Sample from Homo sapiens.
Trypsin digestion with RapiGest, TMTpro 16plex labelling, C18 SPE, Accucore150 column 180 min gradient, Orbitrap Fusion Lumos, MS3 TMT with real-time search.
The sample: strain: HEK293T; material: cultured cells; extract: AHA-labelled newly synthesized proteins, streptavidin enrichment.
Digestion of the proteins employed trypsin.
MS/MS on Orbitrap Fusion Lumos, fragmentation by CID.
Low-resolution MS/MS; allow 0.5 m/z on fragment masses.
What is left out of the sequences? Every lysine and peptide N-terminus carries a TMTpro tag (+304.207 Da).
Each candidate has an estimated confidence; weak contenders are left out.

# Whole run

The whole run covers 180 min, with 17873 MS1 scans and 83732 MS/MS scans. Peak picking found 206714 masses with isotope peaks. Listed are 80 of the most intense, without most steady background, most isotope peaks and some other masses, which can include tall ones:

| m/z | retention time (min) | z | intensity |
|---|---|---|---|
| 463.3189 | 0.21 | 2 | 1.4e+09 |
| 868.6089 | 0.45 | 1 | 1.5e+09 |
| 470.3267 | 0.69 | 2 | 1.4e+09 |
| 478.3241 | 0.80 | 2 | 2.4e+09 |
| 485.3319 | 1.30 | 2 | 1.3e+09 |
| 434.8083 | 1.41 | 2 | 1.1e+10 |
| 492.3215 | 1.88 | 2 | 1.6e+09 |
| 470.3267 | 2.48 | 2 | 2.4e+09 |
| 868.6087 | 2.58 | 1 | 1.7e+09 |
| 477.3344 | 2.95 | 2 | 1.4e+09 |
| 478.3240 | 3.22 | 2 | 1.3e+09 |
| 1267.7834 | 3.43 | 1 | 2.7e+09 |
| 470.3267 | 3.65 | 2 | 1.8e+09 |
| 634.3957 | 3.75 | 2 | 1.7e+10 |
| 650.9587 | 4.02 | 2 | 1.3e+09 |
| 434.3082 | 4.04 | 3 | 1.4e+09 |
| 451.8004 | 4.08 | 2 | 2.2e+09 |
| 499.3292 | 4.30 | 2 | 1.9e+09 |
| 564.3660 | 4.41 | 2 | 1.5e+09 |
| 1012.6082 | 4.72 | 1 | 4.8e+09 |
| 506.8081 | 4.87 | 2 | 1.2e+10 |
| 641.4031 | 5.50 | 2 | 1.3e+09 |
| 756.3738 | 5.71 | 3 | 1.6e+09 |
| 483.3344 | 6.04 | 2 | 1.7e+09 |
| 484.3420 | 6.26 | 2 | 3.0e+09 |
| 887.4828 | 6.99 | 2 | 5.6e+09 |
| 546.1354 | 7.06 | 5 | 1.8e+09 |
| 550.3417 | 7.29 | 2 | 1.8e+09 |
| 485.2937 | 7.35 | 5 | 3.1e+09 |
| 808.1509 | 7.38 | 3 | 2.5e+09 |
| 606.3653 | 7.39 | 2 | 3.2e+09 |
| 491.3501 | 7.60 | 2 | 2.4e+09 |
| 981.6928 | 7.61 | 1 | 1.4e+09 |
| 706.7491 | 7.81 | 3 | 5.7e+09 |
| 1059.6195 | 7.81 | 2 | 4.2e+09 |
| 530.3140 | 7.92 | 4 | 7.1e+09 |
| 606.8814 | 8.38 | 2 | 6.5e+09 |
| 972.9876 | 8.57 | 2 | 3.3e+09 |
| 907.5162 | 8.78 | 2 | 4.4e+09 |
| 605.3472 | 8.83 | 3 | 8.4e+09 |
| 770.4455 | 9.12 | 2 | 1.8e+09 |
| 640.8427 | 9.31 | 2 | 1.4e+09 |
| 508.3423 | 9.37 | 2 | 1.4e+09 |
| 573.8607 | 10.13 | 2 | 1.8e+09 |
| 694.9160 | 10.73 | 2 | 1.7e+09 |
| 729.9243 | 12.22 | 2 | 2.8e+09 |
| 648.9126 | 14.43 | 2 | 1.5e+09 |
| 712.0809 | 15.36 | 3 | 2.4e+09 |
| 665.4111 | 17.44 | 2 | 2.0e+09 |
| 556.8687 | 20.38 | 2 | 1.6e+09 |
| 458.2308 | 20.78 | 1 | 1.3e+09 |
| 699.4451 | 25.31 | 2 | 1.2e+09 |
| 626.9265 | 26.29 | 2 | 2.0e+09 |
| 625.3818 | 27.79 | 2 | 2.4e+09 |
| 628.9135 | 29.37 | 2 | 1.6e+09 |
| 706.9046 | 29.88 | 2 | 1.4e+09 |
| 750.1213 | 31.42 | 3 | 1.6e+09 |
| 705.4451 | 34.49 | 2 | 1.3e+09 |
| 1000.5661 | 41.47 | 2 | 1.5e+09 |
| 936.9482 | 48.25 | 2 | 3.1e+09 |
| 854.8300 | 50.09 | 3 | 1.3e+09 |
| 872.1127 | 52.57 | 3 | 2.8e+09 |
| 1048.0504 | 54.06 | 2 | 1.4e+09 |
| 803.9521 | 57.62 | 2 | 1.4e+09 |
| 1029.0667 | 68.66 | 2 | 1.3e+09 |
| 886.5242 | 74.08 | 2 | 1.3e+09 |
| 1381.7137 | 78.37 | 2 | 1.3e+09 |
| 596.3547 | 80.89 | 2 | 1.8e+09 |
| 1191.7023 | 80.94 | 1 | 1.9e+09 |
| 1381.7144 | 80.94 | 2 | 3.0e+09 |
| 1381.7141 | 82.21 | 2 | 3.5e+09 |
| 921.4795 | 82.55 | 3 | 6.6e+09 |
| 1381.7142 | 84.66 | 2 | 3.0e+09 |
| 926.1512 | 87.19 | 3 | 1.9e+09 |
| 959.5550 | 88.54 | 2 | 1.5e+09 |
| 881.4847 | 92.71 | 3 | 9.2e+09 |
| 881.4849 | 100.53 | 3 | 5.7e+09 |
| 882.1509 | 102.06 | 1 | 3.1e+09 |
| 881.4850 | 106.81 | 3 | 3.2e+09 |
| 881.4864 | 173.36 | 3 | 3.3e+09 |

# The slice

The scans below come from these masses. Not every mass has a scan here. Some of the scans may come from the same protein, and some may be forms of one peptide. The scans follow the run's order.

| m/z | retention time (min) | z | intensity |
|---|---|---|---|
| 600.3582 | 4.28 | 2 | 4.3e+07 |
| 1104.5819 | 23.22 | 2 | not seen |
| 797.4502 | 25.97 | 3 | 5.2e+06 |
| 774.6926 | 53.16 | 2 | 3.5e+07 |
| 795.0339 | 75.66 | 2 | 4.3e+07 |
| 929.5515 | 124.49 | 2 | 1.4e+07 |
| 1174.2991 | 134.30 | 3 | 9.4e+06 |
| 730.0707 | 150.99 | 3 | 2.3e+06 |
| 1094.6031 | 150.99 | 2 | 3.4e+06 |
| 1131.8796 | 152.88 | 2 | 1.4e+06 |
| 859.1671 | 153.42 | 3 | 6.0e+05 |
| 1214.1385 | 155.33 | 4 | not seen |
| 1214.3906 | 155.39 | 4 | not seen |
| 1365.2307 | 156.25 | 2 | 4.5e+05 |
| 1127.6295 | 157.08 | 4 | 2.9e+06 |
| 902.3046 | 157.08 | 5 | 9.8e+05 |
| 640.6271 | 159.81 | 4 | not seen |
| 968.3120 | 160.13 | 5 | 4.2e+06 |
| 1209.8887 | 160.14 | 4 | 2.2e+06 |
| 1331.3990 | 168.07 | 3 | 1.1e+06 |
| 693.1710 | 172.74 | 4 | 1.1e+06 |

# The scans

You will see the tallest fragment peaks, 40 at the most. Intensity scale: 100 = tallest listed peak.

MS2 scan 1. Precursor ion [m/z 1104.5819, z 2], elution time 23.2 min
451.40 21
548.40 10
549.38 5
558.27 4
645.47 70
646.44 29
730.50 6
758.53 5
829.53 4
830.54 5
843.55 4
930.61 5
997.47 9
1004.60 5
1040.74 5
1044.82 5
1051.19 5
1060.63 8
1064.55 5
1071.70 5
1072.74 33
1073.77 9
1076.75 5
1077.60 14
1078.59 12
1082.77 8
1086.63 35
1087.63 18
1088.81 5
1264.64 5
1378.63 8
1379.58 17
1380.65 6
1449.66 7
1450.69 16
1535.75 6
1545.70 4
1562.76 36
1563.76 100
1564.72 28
Match: SGGEQAQDWDALPPK selected as M+1 (confidence 80%) / SGGEQ(deam)AQDWDALPPK (confidence 5%) / anything else (confidence 15%)
Identified fragments, taking the likeliest candidate:
451.40 y1+
548.40 y2+
645.47 y3+
758.53 y4+
829.53 y5+
1077.60 b8+
1378.63 b10+
1449.66 b11+
1562.76 b12+
1060.63 b8-NH3+
1545.70 b12-NH3+
646.44 y3+ isotope
1078.59 b8+ isotope

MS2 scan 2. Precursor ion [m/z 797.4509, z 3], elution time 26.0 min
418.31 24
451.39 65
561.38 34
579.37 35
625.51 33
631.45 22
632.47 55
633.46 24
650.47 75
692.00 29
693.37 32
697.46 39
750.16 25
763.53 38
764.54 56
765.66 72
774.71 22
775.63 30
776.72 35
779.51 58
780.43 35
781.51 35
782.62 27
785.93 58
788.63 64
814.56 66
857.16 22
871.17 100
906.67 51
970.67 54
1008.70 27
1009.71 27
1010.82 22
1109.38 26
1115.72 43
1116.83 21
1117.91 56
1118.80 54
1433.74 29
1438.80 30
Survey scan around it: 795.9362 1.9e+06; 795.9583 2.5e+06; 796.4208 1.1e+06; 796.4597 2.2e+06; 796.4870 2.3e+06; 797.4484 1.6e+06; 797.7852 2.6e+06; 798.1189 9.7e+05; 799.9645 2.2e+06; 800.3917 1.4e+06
Match: LITQTFSHH(ox)NQLAQK (confidence 35%) / LITQTFSH(ox)HNQLAQK (confidence 35%) / anything else (confidence 30%)
The doubt is over which residue is modified.
Identified fragments, taking the likeliest candidate:
451.39 y1+
579.37 y2+
650.47 y3+
763.53 y4+
692.00 y9++
765.66 y10++
418.31 b1+
632.47 b3+
1008.70 b6+
693.37 b9++
750.16 b10++
814.56 b11++
871.17 b12++
906.67 b13++
970.67 b14++
561.38 y2-H2O+

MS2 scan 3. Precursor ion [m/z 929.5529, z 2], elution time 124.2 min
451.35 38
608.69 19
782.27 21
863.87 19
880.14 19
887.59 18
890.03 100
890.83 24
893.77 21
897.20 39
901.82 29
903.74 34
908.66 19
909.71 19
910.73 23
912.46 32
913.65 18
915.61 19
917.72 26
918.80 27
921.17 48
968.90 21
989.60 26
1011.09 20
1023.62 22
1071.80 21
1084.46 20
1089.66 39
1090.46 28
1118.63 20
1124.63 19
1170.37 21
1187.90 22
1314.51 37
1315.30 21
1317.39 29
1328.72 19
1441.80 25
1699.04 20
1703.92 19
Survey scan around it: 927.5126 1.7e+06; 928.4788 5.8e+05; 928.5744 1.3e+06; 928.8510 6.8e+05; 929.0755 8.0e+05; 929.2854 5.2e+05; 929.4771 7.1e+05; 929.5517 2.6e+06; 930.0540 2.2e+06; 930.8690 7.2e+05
Match: no peptide assigned

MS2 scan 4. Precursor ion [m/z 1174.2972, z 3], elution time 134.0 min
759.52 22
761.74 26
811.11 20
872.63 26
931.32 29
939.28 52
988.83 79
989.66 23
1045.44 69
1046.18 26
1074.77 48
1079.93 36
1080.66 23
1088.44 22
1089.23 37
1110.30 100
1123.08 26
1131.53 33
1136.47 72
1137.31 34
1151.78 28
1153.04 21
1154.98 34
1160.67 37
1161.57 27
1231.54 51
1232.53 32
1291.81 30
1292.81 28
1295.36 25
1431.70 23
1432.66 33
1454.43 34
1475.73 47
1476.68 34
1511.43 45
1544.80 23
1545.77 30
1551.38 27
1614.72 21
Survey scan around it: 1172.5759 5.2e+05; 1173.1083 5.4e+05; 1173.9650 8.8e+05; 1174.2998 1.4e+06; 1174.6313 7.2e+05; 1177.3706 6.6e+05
Match: KPSETQELVQQVLSLATQDSDNPDLR selected as M+1 (confidence 40%) / KPSETQELVQQ(deam)VLSLATQDSDNPDLR (confidence 15%) / KPSETQELVQ(deam)QVLSLATQDSDNPDLR (confidence 10%) / KPSETQ(deam)ELVQQVLSLATQDSDNPDLR (confidence 10%) / anything else (confidence 25%)
Identified fragments, taking the likeliest candidate:
931.32 y8+
1160.67 y10+
1231.54 y11+
1431.70 y13+
1544.80 y14+
1151.78 b5+
761.74 b8++
811.11 b9++
939.28 b11++
988.83 b12++
1045.44 b13++
1088.44 b14++
1295.36 b18++
1161.57 y10+ isotope
1232.53 y11+ isotope

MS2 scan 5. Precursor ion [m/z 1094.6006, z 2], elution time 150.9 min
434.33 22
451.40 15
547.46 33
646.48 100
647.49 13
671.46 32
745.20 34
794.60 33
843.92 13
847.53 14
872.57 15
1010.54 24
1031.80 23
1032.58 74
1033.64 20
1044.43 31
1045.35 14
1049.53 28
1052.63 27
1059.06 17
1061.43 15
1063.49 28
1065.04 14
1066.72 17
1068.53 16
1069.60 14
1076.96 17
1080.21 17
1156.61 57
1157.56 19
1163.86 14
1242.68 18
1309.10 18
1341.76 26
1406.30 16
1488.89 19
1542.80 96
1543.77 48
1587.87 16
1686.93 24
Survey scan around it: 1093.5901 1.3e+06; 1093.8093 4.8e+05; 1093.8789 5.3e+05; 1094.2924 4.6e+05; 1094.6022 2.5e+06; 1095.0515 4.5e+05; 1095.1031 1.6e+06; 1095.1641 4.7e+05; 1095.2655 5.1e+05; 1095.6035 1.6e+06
Match: ELVPSSDPIVFVVGAFAH (confidence 99%)
Identified fragments:
847.53 y8+
1156.61 y11+
1542.80 y15+
434.33 b1+
547.46 b2+
646.48 b3+
1032.58 b7+
1242.68 b9+
1341.76 b10+
1488.89 b11+
1587.87 b12+
1686.93 b13+
647.49 b3+ isotope
1033.64 b7+ isotope
1157.56 y11+ isotope
1543.77 y15+ isotope

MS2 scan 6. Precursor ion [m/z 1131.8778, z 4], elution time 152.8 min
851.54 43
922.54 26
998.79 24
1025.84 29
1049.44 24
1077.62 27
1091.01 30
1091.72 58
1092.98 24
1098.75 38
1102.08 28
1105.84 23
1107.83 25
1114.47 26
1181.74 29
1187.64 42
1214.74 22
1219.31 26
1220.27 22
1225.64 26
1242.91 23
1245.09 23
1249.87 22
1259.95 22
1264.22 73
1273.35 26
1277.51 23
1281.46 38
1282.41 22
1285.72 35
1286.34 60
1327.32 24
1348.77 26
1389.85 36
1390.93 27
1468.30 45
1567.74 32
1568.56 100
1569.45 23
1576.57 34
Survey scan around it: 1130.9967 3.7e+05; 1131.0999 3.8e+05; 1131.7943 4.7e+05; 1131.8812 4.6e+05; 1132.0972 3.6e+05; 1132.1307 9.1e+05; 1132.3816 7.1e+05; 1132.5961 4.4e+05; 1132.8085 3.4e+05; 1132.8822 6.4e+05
Match: NSFGVIPSTPLAIHTPLMPNQSIDVSLPLNTLGPVM(ox)K selected as M+1 (confidence 35%) / NSFGVIPSTPLAIHTPLMPN(deam)QSIDVSLPLNTLGPVM(ox)K (confidence 10%) / NSFGVIPSTPLAIHTPLMPNQ(deam)SIDVSLPLNTLGPVM(ox)K (confidence 5%) / anything else (confidence 50%)
Identified fragments, taking the likeliest candidate:
851.54 y5+
1389.85 y10+
922.54 b6+
1025.84 b17++
1091.01 b18++
1567.74 b27++
1390.93 y10+ isotope

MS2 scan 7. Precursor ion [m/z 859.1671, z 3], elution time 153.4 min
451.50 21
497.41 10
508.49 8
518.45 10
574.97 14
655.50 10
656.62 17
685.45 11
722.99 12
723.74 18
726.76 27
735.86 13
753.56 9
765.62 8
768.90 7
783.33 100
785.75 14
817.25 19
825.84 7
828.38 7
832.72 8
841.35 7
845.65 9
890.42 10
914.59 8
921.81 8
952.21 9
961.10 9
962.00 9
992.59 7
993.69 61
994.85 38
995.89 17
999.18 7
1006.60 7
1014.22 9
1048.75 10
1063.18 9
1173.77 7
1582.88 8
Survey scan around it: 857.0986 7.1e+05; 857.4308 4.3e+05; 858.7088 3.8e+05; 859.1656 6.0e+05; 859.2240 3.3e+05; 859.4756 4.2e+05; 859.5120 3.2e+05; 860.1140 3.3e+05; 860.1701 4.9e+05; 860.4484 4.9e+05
Match: GLM(ox)TLQALYGTIPQIFGK (confidence 90%)
Identified fragments:
451.50 y1+
508.49 y2+
655.50 y3+
993.69 y6+
497.41 y6++
518.45 b7++
574.97 b8++
656.62 b9++
735.86 b11++
1582.88 b12+
961.10 b15++
1063.18 b17++
726.76 b11-H2O++
783.33 b12-H2O++
952.21 b15-H2O++
994.85 y6+ isotope

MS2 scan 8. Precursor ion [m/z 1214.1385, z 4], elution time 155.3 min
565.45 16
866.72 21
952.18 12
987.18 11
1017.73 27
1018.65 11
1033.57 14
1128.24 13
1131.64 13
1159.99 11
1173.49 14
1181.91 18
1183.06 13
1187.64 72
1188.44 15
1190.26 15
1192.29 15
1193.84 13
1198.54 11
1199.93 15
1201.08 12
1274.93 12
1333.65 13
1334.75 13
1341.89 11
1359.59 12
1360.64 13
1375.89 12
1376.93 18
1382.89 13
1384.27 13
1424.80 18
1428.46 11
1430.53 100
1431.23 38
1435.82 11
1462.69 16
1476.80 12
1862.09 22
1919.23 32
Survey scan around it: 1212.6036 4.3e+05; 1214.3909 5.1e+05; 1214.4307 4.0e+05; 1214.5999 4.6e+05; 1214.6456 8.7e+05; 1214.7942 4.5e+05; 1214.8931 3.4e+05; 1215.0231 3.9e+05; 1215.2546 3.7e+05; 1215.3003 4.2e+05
Match: DLIADSNPM(ox)VVANAVAALSEISESHPNSNLLDLNPQNINK selected as M+1 (confidence 55%) / DLIADSNPM(ox)VVAN(deam)AVAALSEISESHPNSNLLDLNPQNINK (confidence 5%) / DLIADSNPM(ox)VVANAVAALSEISESHPNSN(deam)LLDLNPQNINK (confidence 5%) / DLIADSNPM(ox)VVANAVAALSEISESHPN(deam)SNLLDLNPQNINK (confidence 5%) / anything else (confidence 30%)
Identified fragments, taking the likeliest candidate:
565.45 y2+
1017.73 y6+
1131.64 y7+
1384.27 y22++
1159.99 y30+++
1033.57 b7+
1376.93 b10+
866.72 b14++
987.18 b17++
1428.46 b25++
1341.89 y9-H2O+
1018.65 y6+ isotope

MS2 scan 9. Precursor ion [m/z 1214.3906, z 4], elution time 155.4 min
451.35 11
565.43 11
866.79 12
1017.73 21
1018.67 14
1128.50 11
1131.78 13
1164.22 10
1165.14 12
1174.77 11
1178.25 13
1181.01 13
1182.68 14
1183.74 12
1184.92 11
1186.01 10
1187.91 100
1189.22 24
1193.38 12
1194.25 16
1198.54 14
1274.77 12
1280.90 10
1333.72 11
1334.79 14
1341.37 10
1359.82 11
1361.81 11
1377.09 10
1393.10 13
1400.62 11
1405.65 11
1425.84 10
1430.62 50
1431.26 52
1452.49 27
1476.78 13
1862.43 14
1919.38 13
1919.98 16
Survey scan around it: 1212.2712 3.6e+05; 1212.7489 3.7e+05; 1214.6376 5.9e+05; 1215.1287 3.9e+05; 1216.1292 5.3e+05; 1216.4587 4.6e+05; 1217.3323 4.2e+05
Match: DLIADSNPM(ox)VVANAVAALSEISESHPNSNLLDLNPQNINK selected as M+2 (confidence 20%) / DLIADSNPM(ox)VVANAVAALSEISESHPNSN(deam)LLDLNPQNINK selected as M+1 (confidence 10%) / DLIADSNPM(ox)VVANAVAALSEISESHPN(deam)SNLLDLNPQNINK selected as M+1 (confidence 10%) / DLIADSN(deam)PM(ox)VVANAVAALSEISESHPNSNLLDLNPQNINK selected as M+1 (confidence 5%) / anything else (confidence 55%)
Either deamidation, or the instrument picked a heavier isotope.
Identified fragments, taking the likeliest candidate:
451.35 y1+
565.43 y2+
1017.73 y6+
1131.78 y7+
1862.43 y32++
1359.82 y9+ or b24++
1018.67 y6+ isotope

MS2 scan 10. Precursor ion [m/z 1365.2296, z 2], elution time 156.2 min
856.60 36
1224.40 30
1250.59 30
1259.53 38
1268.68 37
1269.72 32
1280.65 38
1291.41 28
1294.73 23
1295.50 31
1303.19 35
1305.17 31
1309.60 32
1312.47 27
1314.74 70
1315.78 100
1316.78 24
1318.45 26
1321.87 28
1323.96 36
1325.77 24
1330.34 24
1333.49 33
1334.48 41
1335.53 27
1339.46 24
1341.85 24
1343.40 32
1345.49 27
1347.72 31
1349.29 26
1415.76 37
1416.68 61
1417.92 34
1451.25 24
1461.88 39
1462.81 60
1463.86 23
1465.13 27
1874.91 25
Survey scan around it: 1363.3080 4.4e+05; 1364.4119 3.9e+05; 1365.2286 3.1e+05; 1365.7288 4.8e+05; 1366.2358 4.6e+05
Match: EFTGSQNSIFPVFDNLLLLDR (confidence 60%) / anything else (confidence 40%)
Identified fragments:
856.60 y7+
1314.74 y11+
1461.88 y12+
1268.68 b9+
1415.76 b10+
1250.59 b9-H2O+
1269.72 b9+ isotope

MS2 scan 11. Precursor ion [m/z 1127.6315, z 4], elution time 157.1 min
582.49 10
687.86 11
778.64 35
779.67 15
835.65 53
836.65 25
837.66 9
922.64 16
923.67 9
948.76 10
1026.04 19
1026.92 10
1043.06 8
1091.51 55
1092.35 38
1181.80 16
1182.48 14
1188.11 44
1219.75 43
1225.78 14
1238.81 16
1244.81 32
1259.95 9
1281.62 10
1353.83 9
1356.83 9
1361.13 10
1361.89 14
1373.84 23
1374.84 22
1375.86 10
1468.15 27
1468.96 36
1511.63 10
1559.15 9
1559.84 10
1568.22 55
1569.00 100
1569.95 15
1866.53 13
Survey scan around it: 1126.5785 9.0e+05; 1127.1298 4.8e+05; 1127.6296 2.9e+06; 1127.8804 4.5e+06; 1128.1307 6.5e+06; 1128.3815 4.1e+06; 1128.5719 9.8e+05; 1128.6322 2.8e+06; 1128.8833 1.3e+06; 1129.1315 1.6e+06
Match: NSFGVIPSTPLAIHTPLMPNQSIDVSLPLNTLGPVMK (confidence 90%)
Identified fragments:
582.49 y2+
778.64 y4+
835.65 y5+
948.76 y6+
1373.84 y10+
687.86 y10++
922.64 b6+
1026.04 b17++
1091.51 b18++
1361.13 b23++
1468.15 b25++
1511.63 b26++
1568.22 b27++
1259.95 y9-NH3+
1356.83 y10-NH3+
1468.96 y11-H2O+
1559.15 b27-H2O++
1188.11 b20-H2O++ or b20-NH3++
779.67 y4+ isotope
836.65 y5+ isotope
923.67 b6+ isotope
1374.84 y10+ isotope

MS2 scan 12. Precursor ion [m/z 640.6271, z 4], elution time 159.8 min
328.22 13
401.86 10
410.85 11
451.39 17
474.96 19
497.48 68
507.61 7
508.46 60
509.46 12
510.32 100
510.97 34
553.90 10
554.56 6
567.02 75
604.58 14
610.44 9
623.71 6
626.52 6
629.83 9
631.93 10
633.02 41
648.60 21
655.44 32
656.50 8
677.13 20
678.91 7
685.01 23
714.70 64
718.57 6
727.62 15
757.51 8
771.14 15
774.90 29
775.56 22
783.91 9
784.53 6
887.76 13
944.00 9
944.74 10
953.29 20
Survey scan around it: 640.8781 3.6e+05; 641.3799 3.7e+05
Relative to scan 7, the neutral mass is about 16.00 Da lighter. The peaks in common include that scan's y1+, y2+, y3+ and y6++. Shifted by that mass, divided by the ion's charge: scan 7's b7++ to 510.32, b8++ to 567.02, b9++ to 648.60, b11++ to 727.62, b15++ to 953.29.
Match: GLMTLQALYGTIPQIFGK (confidence 99%)
Identified fragments:
451.39 y1+
508.46 y2+
655.44 y3+
328.22 y3++
497.48 y6++
553.90 y7++
604.58 y8++
633.02 y9++
714.70 y10++
771.14 y11++
510.32 b7++
567.02 b8++
648.60 b9++
677.13 b10++
727.62 b11++
783.91 b12++
953.29 b15++
718.57 b11-H2O++
887.76 b14-H2O++
509.46 y2+ isotope
656.50 y3+ isotope

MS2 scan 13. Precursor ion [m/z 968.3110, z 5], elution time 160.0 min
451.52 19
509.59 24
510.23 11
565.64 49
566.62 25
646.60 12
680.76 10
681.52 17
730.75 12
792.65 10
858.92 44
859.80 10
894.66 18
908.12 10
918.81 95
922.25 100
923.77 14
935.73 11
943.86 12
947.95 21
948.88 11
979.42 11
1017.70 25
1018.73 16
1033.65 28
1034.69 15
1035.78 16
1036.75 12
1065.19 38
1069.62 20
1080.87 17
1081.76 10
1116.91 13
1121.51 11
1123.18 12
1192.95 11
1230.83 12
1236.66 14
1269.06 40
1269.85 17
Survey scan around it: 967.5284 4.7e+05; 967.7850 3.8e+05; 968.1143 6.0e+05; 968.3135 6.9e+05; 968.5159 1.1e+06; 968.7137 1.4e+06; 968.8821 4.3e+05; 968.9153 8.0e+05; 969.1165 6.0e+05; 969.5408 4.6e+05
Match: DLIADSN(deam)PMVVANAVAALSEISESHPNSNLLDLNPQNINK (confidence 35%) / DLIADSNPMVVANAVAALSEISESHPNSNLLDLNPQNINK selected as M+1 (confidence 10%) / DLIADSNPMVVAN(deam)AVAALSEISESHPNSNLLDLNPQNINK (confidence 10%) / DLIADSNPMVVANAVAALSEISESHPNSNLLDLN(deam)PQNINK (confidence 5%) / anything else (confidence 40%)
Identified fragments, taking the likeliest candidate:
451.52 y1+
565.64 y2+
792.65 y4+
1017.70 y6+
509.59 y6++
680.76 y9++
1065.19 y27+++
1192.95 y31+++
1236.66 y32+++
1269.06 y33+++
646.60 b3+
1018.73 y6+ isotope

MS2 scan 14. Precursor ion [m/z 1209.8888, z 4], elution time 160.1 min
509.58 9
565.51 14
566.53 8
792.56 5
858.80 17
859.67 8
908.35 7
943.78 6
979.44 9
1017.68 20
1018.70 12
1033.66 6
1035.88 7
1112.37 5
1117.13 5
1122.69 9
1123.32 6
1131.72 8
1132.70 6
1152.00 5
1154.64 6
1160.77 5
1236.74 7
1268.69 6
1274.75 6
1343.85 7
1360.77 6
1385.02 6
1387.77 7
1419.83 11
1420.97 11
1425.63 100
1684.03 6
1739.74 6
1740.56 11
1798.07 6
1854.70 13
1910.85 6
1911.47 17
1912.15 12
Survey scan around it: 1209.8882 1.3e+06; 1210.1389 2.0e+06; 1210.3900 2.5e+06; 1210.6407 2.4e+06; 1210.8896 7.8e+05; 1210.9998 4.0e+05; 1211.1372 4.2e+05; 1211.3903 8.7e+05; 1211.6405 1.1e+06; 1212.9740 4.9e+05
Match: DLIADSNPMVVANAVAALSEISESHPNSNLLDLNPQNINK (confidence 60%) / anything else (confidence 40%)
Identified fragments:
565.51 y2+
792.56 y4+
1017.68 y6+
509.58 y6++
1131.72 y7+
1236.74 y32+++
1033.66 b7+
1360.77 b10+
858.80 b14++
1739.74 b31++
1910.85 b34++
1343.85 b10-NH3+
1798.07 b15-NH3+
1018.70 y6+ isotope
1132.70 y7+ isotope

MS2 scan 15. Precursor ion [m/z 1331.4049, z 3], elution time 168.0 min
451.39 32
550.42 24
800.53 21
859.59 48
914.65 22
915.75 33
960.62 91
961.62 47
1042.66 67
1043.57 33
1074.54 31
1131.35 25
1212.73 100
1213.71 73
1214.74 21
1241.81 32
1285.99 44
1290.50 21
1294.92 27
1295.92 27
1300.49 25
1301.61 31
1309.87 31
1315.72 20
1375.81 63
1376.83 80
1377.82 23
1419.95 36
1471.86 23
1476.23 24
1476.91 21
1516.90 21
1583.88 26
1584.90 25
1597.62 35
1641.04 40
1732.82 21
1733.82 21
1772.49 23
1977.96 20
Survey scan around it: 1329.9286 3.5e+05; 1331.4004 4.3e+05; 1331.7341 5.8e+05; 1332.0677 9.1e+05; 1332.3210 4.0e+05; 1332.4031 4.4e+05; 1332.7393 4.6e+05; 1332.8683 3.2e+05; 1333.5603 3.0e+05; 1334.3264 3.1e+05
Match: NVDLLTPLATQLTYEGLIDEIYGIQNSYVK (confidence 90%)
Identified fragments:
451.39 y1+
550.42 y2+
800.53 y4+
914.65 y5+
1042.66 y6+
1212.73 y8+
1375.81 y9+
1732.82 y12+
1516.90 y24++
859.59 b5+
960.62 b6+
1241.81 b9+
1583.88 b12+
1074.54 b17++
1476.23 b24++
1471.86 y10-NH3+
1300.49 b21-H2O++
961.62 b6+ isotope
1043.57 y6+ isotope
1213.71 y8+ isotope
1584.90 b12+ isotope
1733.82 y12+ isotope

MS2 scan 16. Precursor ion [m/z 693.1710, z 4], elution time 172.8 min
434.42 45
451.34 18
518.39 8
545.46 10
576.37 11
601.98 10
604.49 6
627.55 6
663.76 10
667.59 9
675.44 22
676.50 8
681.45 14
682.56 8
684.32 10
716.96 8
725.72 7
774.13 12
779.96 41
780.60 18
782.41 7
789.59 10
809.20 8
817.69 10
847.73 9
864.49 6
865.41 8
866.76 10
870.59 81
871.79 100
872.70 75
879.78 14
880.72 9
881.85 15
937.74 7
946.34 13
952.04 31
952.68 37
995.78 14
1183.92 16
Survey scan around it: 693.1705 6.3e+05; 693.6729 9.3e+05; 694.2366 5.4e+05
Match: VNYVVQEAIVVIRDIFRK (confidence 99%)
Identified fragments:
451.34 y1+
725.72 y9++
782.41 y10++
817.69 y11++
545.46 y11+++
946.34 y13++
995.78 y14++
1183.92 y17++
789.59 y17+++
518.39 b2+
681.45 b3+
780.60 b4+
879.78 b5+
604.49 b8++
952.04 b14++
774.13 b17+++
434.42 y4++ or y1-NH3+
880.72 b5+ isotope

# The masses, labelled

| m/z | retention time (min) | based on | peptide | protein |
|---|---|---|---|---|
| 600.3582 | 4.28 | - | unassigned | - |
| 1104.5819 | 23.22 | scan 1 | SGGEQAQDWDALPPK selected as M+1 (modification uncertain) | EMG1 |
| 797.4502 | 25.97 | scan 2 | LITQTFSHH(ox)NQLAQK (only a guess) | NUDC, if the peptide is right |
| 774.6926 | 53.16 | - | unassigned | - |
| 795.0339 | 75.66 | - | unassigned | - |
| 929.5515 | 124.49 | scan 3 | unassigned | - |
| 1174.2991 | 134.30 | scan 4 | KPSETQELVQQVLSLATQDSDNPDLR selected as M+1 (only a guess) | AP2B1, if the peptide is right |
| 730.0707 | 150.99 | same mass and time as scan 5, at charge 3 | ELVPSSDPIVFVVGAFAH | EMG1 |
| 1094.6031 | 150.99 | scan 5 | ELVPSSDPIVFVVGAFAH | EMG1 |
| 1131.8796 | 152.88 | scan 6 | NSFGVIPSTPLAIHTPLMPNQSIDVSLPLNTLGPVM(ox)K selected as M+1 (only a guess) | AP2B1, if the peptide is right |
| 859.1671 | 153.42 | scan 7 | GLM(ox)TLQALYGTIPQIFGK | VPS33A |
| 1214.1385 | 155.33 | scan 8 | DLIADSNPM(ox)VVANAVAALSEISESHPNSNLLDLNPQNINK selected as M+1 (uncertain) | AP2B1, if the peptide is right |
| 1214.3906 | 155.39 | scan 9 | DLIADSNPM(ox)VVANAVAALSEISESHPNSNLLDLNPQNINK selected as M+2 (only a guess) | AP2B1, if the peptide is right |
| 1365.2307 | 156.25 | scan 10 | EFTGSQNSIFPVFDNLLLLDR (uncertain) | VPS33A, if the peptide is right |
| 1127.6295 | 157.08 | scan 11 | NSFGVIPSTPLAIHTPLMPNQSIDVSLPLNTLGPVMK | AP2B1 |
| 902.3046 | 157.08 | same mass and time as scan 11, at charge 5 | NSFGVIPSTPLAIHTPLMPNQSIDVSLPLNTLGPVMK | AP2B1 |
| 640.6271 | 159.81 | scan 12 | GLMTLQALYGTIPQIFGK | VPS33A |
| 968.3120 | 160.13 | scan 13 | DLIADSN(deam)PMVVANAVAALSEISESHPNSNLLDLNPQNINK (only a guess) | AP2B1, if the peptide is right |
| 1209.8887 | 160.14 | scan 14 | DLIADSNPMVVANAVAALSEISESHPNSNLLDLNPQNINK (uncertain) | AP2B1, if the peptide is right |
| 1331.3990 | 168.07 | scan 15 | NVDLLTPLATQLTYEGLIDEIYGIQNSYVK | VPS33A |
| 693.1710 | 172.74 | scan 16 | VNYVVQEAIVVIRDIFRK | AP2B1 |

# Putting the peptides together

- Scans 1 and 5: 2 peptides of Ribosomal RNA small subunit methyltransferase NEP1 (EMG1, Q92979). These scans cover residues 14-28 and 188-205 of its 244 residues.
- Scans 7, 12 and 15: 2 peptides of Vacuolar protein sorting-associated protein 33A (VPS33A, Q96AX1). These scans cover residues 178-195 and 233-262 of its 596 residues. Scan 10 may belong here too.
- Scans 11 and 16: 2 peptides of AP-2 complex subunit beta (AP2B1, P63010). These scans cover residues 403-420 and 760-796 of its 937 residues. Scans 4, 6, 8, 9, 13 and 14 may belong here too.